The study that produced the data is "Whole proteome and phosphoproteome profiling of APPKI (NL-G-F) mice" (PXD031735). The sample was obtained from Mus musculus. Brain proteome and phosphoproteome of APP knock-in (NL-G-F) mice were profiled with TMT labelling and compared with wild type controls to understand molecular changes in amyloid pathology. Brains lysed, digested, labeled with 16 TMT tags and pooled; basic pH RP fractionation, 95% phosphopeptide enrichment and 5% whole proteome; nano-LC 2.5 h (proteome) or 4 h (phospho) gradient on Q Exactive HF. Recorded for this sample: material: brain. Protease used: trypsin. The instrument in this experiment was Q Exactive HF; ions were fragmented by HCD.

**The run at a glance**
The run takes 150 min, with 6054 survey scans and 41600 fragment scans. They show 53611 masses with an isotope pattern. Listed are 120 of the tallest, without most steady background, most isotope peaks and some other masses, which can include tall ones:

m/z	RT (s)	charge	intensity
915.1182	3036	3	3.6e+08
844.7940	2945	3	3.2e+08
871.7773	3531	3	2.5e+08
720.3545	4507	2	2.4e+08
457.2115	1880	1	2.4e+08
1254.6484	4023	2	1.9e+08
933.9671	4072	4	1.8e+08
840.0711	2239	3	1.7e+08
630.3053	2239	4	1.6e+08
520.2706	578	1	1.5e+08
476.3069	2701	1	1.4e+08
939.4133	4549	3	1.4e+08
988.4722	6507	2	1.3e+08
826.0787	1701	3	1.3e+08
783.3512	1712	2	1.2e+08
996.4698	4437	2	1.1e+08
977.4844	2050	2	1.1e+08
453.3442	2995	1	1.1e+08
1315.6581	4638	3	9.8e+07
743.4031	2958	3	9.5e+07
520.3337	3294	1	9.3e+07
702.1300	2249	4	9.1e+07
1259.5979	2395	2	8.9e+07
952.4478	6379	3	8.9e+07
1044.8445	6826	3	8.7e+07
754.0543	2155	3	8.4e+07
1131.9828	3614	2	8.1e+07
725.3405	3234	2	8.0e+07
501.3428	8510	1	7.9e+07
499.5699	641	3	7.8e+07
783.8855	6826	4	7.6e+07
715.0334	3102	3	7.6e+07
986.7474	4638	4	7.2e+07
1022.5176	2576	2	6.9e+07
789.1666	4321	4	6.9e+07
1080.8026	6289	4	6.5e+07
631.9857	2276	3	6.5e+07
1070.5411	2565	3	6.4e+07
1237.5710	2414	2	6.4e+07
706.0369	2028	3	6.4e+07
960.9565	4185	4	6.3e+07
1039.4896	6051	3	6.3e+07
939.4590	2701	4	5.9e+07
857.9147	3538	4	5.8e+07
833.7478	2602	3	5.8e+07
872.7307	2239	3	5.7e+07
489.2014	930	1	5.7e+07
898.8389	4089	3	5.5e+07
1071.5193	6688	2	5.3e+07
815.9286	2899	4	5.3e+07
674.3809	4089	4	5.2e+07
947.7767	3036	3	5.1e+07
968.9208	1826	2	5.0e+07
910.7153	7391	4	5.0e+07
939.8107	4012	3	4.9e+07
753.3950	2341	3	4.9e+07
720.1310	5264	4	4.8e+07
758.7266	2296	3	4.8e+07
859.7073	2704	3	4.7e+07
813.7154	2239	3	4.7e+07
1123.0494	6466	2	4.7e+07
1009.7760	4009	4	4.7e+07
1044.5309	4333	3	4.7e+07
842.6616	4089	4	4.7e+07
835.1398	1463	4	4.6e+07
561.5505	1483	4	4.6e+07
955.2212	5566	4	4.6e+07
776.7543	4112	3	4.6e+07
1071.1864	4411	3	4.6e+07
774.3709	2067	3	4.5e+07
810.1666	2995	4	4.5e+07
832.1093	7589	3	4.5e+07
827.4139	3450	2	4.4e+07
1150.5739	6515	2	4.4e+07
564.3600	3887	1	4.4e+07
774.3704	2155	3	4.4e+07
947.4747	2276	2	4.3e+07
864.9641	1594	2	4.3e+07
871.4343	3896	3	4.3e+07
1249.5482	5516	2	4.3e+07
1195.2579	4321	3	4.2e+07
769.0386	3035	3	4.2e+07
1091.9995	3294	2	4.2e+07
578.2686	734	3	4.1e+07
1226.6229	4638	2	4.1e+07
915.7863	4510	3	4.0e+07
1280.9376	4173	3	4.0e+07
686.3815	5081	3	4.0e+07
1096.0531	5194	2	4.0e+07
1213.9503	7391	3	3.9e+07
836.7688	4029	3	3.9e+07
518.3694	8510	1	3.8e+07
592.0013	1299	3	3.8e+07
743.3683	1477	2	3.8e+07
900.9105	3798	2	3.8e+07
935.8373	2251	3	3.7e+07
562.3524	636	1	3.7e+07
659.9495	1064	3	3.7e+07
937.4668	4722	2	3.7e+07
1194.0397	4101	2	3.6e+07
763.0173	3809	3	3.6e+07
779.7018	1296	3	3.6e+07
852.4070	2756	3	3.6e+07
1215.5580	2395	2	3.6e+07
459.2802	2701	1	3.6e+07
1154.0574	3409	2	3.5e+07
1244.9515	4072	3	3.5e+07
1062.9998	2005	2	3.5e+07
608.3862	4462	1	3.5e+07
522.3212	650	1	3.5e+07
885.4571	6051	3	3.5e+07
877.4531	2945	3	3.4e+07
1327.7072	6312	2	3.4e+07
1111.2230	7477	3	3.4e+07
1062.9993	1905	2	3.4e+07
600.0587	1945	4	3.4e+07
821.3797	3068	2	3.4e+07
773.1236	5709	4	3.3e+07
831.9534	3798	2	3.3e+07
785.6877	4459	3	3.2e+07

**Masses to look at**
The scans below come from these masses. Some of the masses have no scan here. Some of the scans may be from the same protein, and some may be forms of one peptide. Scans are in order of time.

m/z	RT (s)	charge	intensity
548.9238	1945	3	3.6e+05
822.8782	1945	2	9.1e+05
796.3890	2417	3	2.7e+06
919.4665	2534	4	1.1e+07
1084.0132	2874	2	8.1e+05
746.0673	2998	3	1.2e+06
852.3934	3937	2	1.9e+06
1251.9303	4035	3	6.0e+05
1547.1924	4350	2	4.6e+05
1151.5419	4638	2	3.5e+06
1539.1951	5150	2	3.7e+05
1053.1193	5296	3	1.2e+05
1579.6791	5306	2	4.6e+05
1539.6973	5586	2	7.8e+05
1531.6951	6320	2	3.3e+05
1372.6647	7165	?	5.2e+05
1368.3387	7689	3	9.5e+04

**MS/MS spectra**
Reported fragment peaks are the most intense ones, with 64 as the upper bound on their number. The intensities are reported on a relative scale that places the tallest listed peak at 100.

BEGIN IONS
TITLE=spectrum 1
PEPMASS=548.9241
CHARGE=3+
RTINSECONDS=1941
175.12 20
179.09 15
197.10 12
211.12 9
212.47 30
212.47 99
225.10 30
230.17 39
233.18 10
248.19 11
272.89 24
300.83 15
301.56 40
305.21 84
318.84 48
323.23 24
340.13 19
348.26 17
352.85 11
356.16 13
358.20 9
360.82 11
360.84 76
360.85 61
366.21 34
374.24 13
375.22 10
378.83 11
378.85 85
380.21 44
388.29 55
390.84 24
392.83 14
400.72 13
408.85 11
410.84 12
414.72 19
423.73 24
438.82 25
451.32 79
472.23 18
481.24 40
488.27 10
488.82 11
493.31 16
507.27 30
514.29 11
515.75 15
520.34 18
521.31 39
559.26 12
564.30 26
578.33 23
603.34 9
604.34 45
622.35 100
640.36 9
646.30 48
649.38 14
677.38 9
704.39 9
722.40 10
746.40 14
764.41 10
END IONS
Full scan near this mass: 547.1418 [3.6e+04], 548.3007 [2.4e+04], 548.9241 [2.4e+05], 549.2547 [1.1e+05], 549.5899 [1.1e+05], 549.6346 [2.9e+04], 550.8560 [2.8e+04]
Explained peaks:
175.12 → y1
305.21 → cleaved tag
507.27 → b2
564.30 → b3
649.38 → a4
677.38 → b4
746.40 → b5-H2O
764.41 → b5
Assignment: (tmtpro)-SDGISS(ph)VYYNR
Assignment confidence: tentative
Next best: (tmtpro)-SDGISSVY(ph)YNR (doubtful); (tmtpro)-SDGIS(ph)SVYYNR (doubtful); (tmtpro)-SDGISSVYY(ph)NR (doubtful)
Protein: Dynein axonemal intermediate chain 7 (Dnai7, Q6TDU8)

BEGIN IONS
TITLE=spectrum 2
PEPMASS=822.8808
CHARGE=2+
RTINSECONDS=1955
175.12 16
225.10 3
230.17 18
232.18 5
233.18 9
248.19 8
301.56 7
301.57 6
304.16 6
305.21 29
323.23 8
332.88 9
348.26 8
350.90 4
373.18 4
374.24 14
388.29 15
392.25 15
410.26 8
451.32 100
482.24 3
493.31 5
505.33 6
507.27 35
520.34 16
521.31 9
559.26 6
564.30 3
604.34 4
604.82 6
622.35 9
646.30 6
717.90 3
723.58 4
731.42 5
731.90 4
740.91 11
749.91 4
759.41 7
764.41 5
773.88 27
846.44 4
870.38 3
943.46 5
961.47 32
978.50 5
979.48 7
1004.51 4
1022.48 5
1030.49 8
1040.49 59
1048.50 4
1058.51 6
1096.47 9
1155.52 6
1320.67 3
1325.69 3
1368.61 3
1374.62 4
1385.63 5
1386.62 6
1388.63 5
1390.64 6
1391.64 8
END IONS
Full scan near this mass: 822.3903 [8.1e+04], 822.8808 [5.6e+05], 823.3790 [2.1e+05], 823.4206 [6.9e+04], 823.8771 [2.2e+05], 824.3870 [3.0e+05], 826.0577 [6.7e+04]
Explained peaks:
175.12 → y1
305.21 → cleaved tag
392.25 → b1
507.27 → b2
564.30 → b3
764.41 → b5
Assignment: (tmtpro)-SDGISSVY(ph)YNR
Assignment confidence: tentative
Next best: (tmtpro)-SDGISS(ph)VYYNR (doubtful); (tmtpro)-SDGISSVYY(ph)NR (doubtful)
Protein: Dynein axonemal intermediate chain 7 (Dnai7, Q6TDU8)

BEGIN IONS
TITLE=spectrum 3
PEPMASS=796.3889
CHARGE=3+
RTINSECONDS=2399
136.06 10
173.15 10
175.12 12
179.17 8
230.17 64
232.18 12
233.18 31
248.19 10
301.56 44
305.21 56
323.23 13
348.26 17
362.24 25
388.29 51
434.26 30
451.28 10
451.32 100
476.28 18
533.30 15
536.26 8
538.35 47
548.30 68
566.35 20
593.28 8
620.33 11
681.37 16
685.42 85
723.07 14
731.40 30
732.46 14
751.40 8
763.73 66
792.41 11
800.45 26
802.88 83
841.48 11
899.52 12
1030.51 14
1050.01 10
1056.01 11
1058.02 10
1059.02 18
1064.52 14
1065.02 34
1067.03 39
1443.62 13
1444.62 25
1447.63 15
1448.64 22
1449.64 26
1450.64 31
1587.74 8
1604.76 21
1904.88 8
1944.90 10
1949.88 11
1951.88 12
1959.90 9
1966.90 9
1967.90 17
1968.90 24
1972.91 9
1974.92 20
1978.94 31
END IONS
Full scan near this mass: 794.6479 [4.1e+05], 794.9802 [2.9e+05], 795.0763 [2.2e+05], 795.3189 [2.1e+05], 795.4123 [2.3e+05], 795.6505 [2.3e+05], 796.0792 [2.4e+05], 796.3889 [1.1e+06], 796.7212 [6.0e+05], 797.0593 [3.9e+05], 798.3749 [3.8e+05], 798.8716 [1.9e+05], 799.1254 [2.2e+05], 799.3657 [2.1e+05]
Explained peaks:
305.21 → cleaved tag
362.24 → b1
451.32 → y1
476.28 → b2
533.30 → b3
538.35 → y2
620.33 → b4
685.42 → y3
763.73 → prec-H3PO4 3+
800.45 → y4
802.88 → b14-H3PO4 2+
899.52 → y5
1604.76 → b14-H3PO4
Assignment: (tmtpro)-GNGSGGS(ph)RENSTVDFSK(tmtpro)
Assignment confidence: tentative
Next best: (tmtpro)-GNGSGGSRENS(ph)TVDFSK(tmtpro) (doubtful); (tmtpro)-GNGSGGSRENST(ph)VDFSK(tmtpro) (doubtful); (tmtpro)-GNGS(ph)GGSRENSTVDFSK(tmtpro) (doubtful)
Protein: Sodium bicarbonate cotransporter 3 (Slc4a7, Q8BTY2)

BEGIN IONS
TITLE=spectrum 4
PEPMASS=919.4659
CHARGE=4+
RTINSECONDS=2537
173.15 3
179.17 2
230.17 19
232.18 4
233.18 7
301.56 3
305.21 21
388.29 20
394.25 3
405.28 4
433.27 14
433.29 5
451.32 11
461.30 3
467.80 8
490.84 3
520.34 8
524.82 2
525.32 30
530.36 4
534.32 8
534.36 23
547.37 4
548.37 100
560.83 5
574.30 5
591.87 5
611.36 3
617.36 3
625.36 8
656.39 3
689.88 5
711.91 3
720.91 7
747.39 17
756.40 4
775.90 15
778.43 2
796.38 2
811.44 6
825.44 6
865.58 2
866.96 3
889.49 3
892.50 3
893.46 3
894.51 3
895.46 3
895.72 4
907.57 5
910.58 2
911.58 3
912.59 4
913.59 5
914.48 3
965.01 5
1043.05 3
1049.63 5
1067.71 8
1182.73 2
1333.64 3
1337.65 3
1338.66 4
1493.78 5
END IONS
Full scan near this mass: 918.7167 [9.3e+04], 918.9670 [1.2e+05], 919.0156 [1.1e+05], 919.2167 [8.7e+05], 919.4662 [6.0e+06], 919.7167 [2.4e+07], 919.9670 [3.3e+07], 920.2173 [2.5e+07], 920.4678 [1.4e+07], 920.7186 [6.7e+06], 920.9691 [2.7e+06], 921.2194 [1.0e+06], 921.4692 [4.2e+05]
Explained peaks:
305.21 → cleaved tag
451.32 → y1
467.80 → y6 2+
689.88 → y10 2+
893.46 → b14-H2O 2+
Assignment: (tmtpro)-MEADGAGEQMRPLLT(ph)RGPDEEAVVDLGK(tmtpro) selected as M+2
Assignment confidence: tentative
Protein: Sodium bicarbonate cotransporter 3 (Slc4a7, Q8BTY2), if the peptide is right

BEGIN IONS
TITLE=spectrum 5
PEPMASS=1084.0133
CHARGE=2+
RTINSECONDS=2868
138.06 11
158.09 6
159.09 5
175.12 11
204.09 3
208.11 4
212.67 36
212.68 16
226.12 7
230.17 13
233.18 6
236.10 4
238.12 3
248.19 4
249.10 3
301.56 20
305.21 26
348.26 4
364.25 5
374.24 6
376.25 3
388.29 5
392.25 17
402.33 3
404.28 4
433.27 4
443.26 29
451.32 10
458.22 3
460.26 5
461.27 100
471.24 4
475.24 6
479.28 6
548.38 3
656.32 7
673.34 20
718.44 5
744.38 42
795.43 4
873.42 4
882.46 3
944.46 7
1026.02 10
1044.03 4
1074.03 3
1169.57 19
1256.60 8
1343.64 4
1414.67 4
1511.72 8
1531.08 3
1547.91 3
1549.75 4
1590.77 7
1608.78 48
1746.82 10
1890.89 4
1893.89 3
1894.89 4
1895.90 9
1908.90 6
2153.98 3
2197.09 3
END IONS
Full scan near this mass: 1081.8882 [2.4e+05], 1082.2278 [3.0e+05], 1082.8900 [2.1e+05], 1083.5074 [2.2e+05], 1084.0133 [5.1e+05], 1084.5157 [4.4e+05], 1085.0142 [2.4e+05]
Explained peaks:
158.09 → y1-NH3
159.09 → W immonium
175.12 → y1
226.12 → internal-PQ
305.21 → cleaved tag
364.25 → a1
392.25 → b1
458.22 → y4-NH3
461.27 → b2-H3PO4
475.24 → y4
656.32 → y6-NH3
673.34 → y6
744.38 → y7
873.42 → y8
944.46 → y9
1169.57 → y11
1256.60 → y12
1343.64 → y13
1414.67 → y14
1511.72 → y15
1590.77 → y16-H2O
1608.78 → y16
Assignment: (tmtpro)-SS(ph)PPASSPQAEAPTGGWR
Assignment confidence: confident
Protein: G protein-coupled receptor kinase (GRK6, O70296)

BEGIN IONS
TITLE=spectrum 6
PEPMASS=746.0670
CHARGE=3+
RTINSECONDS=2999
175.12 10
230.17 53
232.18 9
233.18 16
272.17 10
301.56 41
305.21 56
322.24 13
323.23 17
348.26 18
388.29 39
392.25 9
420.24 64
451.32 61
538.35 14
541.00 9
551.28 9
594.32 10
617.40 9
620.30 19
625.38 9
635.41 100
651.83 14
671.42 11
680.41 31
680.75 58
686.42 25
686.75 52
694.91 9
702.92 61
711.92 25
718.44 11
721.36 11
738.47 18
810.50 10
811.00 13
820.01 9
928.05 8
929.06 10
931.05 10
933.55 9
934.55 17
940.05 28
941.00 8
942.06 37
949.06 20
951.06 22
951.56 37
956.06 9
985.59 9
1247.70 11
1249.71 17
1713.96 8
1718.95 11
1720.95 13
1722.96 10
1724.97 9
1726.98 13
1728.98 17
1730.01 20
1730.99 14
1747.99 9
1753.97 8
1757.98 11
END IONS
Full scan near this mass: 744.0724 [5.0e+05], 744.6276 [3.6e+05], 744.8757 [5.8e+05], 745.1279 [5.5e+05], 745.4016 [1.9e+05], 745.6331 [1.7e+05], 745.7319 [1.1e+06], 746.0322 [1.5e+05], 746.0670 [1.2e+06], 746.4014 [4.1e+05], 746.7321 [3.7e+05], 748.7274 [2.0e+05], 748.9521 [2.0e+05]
Explained peaks:
305.21 → cleaved tag
392.25 → a1
420.24 → b1
451.32 → y1
538.35 → y2
551.28 → b2
617.40 → y3-H2O
620.30 → b3-H3PO4
635.41 → y3
702.92 → y6 2+
718.44 → y4-H3PO4
Assignment: (tmtpro)-DMS(ph)LK(tmtpro)RT(ph)PSK(tmtpro) selected as M+1
Assignment confidence: confident
Protein: Active breakpoint cluster region-related protein (Abr, Q5SSL4)

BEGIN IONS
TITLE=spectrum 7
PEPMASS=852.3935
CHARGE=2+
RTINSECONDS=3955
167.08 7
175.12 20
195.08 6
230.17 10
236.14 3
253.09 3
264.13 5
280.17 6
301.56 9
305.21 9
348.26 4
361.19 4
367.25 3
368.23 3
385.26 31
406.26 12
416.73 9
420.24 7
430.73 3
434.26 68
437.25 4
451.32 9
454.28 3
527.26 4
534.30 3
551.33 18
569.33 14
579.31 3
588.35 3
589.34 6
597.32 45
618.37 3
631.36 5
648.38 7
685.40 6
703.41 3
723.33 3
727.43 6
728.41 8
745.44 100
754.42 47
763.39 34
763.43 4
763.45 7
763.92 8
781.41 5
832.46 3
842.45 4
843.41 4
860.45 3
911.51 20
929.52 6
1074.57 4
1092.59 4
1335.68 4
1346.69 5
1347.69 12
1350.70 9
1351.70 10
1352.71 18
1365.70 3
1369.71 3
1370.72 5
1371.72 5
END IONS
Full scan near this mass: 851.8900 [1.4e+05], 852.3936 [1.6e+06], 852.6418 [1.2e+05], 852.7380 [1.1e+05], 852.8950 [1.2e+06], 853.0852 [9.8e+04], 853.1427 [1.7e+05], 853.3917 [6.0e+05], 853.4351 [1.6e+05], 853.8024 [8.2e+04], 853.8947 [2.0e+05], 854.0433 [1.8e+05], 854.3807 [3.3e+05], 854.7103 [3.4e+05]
Explained peaks:
175.12 → y1
305.21 → cleaved tag
367.25 → y3-H2O
368.23 → y3-NH3
385.26 → y3
406.26 → a1
434.26 → b1
454.28 → y4-H3PO4
551.33 → y5-H3PO4
569.33 → a2
579.31 → b2-H2O
597.32 → b2
648.38 → y6-H3PO4
745.44 → y7-H3PO4
763.39 → b4-H3PO4
843.41 → y7
860.45 → b5-H3PO4
Assignment: (tmtpro)-EYPS(ph)PPPS(ph)PLR
Assignment confidence: confident
Protein: Protein TANC2 (Tanc2, A2A690)

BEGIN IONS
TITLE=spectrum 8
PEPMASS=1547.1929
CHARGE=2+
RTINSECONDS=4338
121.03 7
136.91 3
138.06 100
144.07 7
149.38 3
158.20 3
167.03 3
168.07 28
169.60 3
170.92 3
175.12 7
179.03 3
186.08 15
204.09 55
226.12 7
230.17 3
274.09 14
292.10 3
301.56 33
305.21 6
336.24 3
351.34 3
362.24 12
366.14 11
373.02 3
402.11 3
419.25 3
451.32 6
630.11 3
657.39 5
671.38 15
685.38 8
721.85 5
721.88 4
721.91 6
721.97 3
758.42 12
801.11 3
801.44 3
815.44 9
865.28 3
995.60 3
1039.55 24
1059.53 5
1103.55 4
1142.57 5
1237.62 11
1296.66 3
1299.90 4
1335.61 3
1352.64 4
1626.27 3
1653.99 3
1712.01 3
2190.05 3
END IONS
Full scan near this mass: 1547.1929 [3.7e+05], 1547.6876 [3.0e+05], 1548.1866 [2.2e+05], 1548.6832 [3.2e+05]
Explained peaks:
175.12 → y1
305.21 → cleaved tag
362.24 → b1
657.39 → a4
671.38 → y6
685.38 → b4
758.42 → y7
1039.55 → y10-CH4SO
1059.53 → b8
1103.55 → y10
1142.57 → b9-CH4SO
Assignment: (tmtpro)-GPPEGSETM(ox)PYIDES(ph)PTM(ox)SPQLSAR
Assignment confidence: leaning
Next best: (tmtpro)-GPPEGSETM(ox)PY(ph)IDESPTM(ox)SPQLSAR (doubtful)
Protein: Active breakpoint cluster region-related protein (Abr, Q5SSL4)

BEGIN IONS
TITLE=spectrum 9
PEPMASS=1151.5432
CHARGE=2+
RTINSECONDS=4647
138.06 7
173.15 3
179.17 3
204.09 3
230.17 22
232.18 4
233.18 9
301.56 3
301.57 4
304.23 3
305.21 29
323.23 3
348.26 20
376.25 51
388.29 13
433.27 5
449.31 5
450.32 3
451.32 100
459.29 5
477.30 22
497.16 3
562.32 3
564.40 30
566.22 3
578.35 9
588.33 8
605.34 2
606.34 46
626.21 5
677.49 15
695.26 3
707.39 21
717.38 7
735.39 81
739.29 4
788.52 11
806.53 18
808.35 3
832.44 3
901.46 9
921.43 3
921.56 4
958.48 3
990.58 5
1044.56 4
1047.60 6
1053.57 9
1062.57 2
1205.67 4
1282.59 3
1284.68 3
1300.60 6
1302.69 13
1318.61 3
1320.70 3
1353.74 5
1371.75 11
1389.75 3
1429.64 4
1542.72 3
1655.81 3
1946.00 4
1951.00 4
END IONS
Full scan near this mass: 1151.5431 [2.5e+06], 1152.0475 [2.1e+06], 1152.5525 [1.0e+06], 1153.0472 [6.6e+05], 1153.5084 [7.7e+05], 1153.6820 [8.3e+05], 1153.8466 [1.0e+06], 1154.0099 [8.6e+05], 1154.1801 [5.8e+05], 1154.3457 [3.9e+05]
Explained peaks:
305.21 → cleaved tag
348.26 → a1
376.25 → b1
449.31 → a2
451.32 → y1
459.29 → b2-H2O
477.30 → b2
564.40 → y2
578.35 → a3
588.33 → b3-H2O
606.34 → b3
677.49 → y3
707.39 → a4
717.38 → b4-H2O
735.39 → b4
788.52 → y4-H2O
806.53 → y4
832.44 → b5
901.46 → b6-H3PO4
921.56 → y5
958.48 → b7-H3PO4
990.58 → y6-H3PO4
1047.60 → y7-H3PO4
1205.67 → y9-H3PO4
Assignment: (tmtpro)-ATEEPS(ph)GTGS(ph)DELIK(tmtpro)
Assignment confidence: fairly confident
Protein: Caveolae-associated protein 1 (Cavin1, O54724)

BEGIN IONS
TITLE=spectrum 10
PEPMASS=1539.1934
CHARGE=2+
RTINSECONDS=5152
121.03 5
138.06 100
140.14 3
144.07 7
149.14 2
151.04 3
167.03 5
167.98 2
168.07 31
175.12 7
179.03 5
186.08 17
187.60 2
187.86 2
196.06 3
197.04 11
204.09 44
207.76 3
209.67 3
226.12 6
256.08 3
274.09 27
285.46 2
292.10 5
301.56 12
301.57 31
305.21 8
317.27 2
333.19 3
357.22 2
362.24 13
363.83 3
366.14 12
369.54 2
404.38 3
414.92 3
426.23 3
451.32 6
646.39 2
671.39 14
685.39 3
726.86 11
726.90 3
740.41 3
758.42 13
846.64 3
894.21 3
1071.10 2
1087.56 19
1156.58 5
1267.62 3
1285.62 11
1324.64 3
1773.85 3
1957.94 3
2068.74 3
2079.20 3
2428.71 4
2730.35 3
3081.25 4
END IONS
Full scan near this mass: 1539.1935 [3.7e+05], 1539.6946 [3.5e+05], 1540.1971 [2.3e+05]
Explained peaks:
175.12 → y1
305.21 → cleaved tag
333.19 → y3
362.24 → b1
671.39 → y6
685.39 → b4
740.41 → y7-H2O
758.42 → y7
1087.56 → y10
1156.58 → y11-H3PO4
1285.62 → b10-H2O
1773.85 → y16-H3PO4
Assignment: (tmtpro)-GPPEGSETM(ox)PYIDES(ph)PTMSPQLSAR
Assignment confidence: fairly confident
Protein: Active breakpoint cluster region-related protein (Abr, Q5SSL4)

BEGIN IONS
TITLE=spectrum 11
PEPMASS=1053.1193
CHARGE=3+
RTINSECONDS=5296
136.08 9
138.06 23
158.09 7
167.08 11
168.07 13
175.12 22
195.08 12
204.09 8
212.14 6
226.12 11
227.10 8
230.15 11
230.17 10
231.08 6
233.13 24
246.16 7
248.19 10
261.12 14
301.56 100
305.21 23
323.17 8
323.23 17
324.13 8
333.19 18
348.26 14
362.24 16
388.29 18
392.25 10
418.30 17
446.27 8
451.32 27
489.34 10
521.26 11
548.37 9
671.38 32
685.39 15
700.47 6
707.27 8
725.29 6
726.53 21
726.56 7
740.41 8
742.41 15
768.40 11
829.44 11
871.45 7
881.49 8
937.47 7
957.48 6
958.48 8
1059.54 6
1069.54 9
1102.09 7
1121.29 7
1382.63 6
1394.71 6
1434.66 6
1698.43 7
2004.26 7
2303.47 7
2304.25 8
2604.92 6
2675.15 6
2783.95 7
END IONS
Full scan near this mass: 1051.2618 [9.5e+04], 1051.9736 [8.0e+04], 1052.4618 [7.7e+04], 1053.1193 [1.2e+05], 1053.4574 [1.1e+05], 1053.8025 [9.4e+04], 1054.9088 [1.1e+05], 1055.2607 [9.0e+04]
Relative to scan 10, the neutral mass is about 79.96 Da heavier. The peaks in common include that scan's b1, b4, y1, y3 and y6.
Explained peaks:
136.08 → Y immonium
158.09 → y1-NH3
175.12 → y1
246.16 → y2
305.21 → cleaved tag
333.19 → y3
362.24 → b1
446.27 → y4
671.38 → y6
685.39 → b4
740.41 → y7-H3PO4
742.41 → b5
829.44 → b6
871.45 → y8-H3PO4
958.48 → b7
1059.54 → b8
1069.54 → y10-H3PO4
Assignment: (tmtpro)-GPPEGSETM(ox)PYIDES(ph)PTMS(ph)PQLSAR
Assignment confidence: fairly confident
Next best: (tmtpro)-GPPEGSETM(ox)PY(ph)IDESPTMS(ph)PQLSAR (doubtful)
Protein: Active breakpoint cluster region-related protein (Abr, Q5SSL4)

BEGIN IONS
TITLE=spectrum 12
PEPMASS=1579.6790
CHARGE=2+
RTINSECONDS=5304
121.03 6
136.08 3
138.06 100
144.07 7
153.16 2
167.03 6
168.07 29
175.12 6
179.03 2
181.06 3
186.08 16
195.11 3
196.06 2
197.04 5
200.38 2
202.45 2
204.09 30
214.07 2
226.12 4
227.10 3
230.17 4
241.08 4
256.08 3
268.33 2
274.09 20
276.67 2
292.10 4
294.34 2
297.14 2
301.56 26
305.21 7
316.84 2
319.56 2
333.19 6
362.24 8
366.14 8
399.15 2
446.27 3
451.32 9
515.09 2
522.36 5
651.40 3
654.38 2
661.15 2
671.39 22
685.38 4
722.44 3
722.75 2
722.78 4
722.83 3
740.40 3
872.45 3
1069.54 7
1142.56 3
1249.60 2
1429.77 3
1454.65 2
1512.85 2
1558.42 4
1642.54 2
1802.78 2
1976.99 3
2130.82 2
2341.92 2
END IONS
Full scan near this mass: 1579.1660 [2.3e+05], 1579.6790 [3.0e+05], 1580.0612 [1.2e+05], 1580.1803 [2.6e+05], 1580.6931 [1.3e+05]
Explained peaks:
136.08 → Y immonium
175.12 → y1
305.21 → cleaved tag
333.19 → y3
362.24 → b1
446.27 → y4
671.39 → y6
685.38 → b4
740.40 → y7-H3PO4
1069.54 → y10-H3PO4
1142.56 → b9-CH4SO
Assignment: (tmtpro)-GPPEGSETM(ox)PYIDES(ph)PTMS(ph)PQLSAR selected as M+1
Assignment confidence: leaning
Next best: (tmtpro)-GPPEGS(ph)ETM(ox)PYIDESPTMS(ph)PQLSAR selected as M+1 (doubtful); (tmtpro)-GPPEGSET(ph)M(ox)PYIDESPTMS(ph)PQLSAR selected as M+1 (doubtful); (tmtpro)-GPPEGSETM(ox)PY(ph)IDESPTMS(ph)PQLSAR selected as M+1 (doubtful)
Protein: Active breakpoint cluster region-related protein (Abr, Q5SSL4)

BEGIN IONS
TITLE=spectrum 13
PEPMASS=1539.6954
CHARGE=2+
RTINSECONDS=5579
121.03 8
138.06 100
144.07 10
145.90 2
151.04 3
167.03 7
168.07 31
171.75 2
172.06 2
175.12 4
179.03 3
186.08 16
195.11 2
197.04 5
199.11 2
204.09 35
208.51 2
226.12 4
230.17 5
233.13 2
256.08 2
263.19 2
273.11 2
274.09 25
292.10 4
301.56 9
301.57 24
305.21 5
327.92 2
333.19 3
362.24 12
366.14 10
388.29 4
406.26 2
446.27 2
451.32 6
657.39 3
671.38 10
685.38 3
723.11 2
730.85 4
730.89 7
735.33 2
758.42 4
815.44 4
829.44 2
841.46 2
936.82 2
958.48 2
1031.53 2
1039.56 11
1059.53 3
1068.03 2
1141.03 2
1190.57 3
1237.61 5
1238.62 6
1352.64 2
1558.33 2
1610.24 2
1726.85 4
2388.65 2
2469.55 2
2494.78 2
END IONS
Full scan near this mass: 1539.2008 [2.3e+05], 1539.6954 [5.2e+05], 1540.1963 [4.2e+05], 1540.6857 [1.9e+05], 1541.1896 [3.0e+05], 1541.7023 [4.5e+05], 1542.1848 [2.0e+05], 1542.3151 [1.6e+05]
Explained peaks:
175.12 → y1
305.21 → cleaved tag
333.19 → y3
362.24 → b1
446.27 → y4
657.39 → a4
671.38 → y6
685.38 → b4
758.42 → y7
829.44 → b6
841.46 → y8-CH4SO
958.48 → b7
1031.53 → a8
1039.56 → y10-CH4SO
1059.53 → b8
1190.57 → b9
Assignment: (tmtpro)-GPPEGSETMPYIDES(ph)PTM(ox)SPQLSAR selected as M+1
Assignment confidence: leaning
Next best: (tmtpro)-GPPEGSETMPYIDESPT(ph)M(ox)SPQLSAR selected as M+1 (doubtful)
Protein: Active breakpoint cluster region-related protein (Abr, Q5SSL4)

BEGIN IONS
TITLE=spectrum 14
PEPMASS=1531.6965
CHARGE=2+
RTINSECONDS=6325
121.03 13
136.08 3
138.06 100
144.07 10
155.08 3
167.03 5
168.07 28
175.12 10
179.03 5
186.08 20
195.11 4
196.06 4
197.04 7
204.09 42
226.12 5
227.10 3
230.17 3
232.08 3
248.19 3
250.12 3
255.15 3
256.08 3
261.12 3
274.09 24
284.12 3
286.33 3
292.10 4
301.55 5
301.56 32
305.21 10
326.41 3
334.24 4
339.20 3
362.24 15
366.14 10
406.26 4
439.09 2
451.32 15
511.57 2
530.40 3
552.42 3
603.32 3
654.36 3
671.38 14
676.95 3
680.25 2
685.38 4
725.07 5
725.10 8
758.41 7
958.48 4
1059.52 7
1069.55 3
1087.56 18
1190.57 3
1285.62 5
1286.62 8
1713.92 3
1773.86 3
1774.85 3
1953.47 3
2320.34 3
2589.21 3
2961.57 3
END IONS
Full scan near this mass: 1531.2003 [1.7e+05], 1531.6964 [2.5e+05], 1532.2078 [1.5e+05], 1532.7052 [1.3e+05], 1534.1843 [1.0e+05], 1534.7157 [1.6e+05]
Explained peaks:
136.08 → Y immonium
175.12 → y1
305.21 → cleaved tag
334.24 → a1
362.24 → b1
654.36 → y6-NH3
671.38 → y6
685.38 → b4
758.41 → y7
958.48 → b7
1059.52 → b8
1069.55 → y10-H2O
1087.56 → y10
1190.57 → b9
1285.62 → y12-H3PO4
1286.62 → y12-H3PO4 13C
1773.86 → y16-H3PO4
1774.85 → y16-H3PO4 13C
Assignment: (tmtpro)-GPPEGSETMPYIDES(ph)PTMSPQLSAR selected as M+1
Assignment confidence: fairly confident
Protein: Active breakpoint cluster region-related protein (Abr, Q5SSL4)

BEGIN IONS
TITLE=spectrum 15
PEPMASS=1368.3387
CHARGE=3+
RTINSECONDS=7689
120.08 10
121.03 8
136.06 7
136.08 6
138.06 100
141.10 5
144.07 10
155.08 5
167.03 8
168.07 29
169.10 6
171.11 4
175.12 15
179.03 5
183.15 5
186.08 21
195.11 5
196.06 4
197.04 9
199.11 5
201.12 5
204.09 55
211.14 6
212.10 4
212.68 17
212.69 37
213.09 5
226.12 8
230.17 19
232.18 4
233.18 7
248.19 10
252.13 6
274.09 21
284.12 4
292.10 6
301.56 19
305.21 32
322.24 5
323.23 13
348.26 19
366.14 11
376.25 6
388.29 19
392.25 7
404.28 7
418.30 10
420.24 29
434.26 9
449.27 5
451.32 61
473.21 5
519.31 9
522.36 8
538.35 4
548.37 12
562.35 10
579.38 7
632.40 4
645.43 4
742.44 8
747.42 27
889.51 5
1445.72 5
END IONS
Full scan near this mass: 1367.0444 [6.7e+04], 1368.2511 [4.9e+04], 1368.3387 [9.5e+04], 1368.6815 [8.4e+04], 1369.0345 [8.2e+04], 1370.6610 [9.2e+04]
Explained peaks:
120.08 → F immonium
136.08 → Y immonium
305.21 → cleaved tag
392.25 → a1
420.24 → b1
451.32 → y1
519.31 → b2
562.35 → y2-NH3
579.38 → y2
632.40 → b3
742.44 → y3
747.42 → b4
889.51 → y4
1445.72 → y9
Assignment: (tmtpro)-DVLDIEQFS(ph)T(ph)VK(tmtpro)GVDLEPTDQDFYQK(tmtpro) selected as M+1
Assignment confidence: tentative
Next best: (tmtpro)-DVLDIEQ(deam)FS(ph)T(ph)VK(tmtpro)GVDLEPTDQDFYQK(tmtpro) (tentative)
Protein: G protein-coupled receptor kinase (GRK6, O70296), if the peptide is right

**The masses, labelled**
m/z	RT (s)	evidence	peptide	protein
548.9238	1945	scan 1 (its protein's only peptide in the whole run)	(tmtpro)-SDGISS(ph)VYYNR (site uncertain)	Dnai7 (rests on one peptide)
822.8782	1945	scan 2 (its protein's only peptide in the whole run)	(tmtpro)-SDGISSVY(ph)YNR (site uncertain)	Dnai7 (rests on one peptide)
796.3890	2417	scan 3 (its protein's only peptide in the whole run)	(tmtpro)-GNGSGGS(ph)RENSTVDFSK(tmtpro) (site uncertain)	Slc4a7 (rests on one peptide)
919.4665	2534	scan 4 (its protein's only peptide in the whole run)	(tmtpro)-MEADGAGEQMRPLLT(ph)RGPDEEAVVDLGK(tmtpro) selected as M+2 (only a guess)	Slc4a7, if the peptide is right (rests on one peptide)
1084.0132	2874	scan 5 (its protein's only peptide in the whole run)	(tmtpro)-SS(ph)PPASSPQAEAPTGGWR	GRK6 (rests on one peptide)
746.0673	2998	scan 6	(tmtpro)-DMS(ph)LK(tmtpro)RT(ph)PSK(tmtpro) selected as M+1	Abr
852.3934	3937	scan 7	(tmtpro)-EYPS(ph)PPPS(ph)PLR	Tanc2
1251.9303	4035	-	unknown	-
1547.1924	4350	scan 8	(tmtpro)-GPPEGSETM(ox)PYIDES(ph)PTM(ox)SPQLSAR (site uncertain)	Abr
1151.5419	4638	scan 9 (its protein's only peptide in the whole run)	(tmtpro)-ATEEPS(ph)GTGS(ph)DELIK(tmtpro)	Cavin1 (rests on one peptide)
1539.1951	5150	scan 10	(tmtpro)-GPPEGSETM(ox)PYIDES(ph)PTMSPQLSAR	Abr
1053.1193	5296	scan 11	(tmtpro)-GPPEGSETM(ox)PYIDES(ph)PTMS(ph)PQLSAR (site uncertain)	Abr
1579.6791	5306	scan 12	(tmtpro)-GPPEGSETM(ox)PYIDES(ph)PTMS(ph)PQLSAR selected as M+1 (site uncertain)	Abr
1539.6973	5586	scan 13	(tmtpro)-GPPEGSETMPYIDES(ph)PTM(ox)SPQLSAR selected as M+1 (site uncertain)	Abr
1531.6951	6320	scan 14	(tmtpro)-GPPEGSETMPYIDES(ph)PTMSPQLSAR selected as M+1	Abr
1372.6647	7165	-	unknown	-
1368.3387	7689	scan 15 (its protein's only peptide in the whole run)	(tmtpro)-DVLDIEQFS(ph)T(ph)VK(tmtpro)GVDLEPTDQDFYQK(tmtpro) selected as M+1 (only a guess)	GRK6, if the peptide is right (rests on one peptide)

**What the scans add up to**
- Scans 6, 8, 10, 11, 12, 13 and 14: 2 peptides of Active breakpoint cluster region-related protein (Abr, Q5SSL4). These scans cover residues 39-63 and 630-639 of its 859 residues.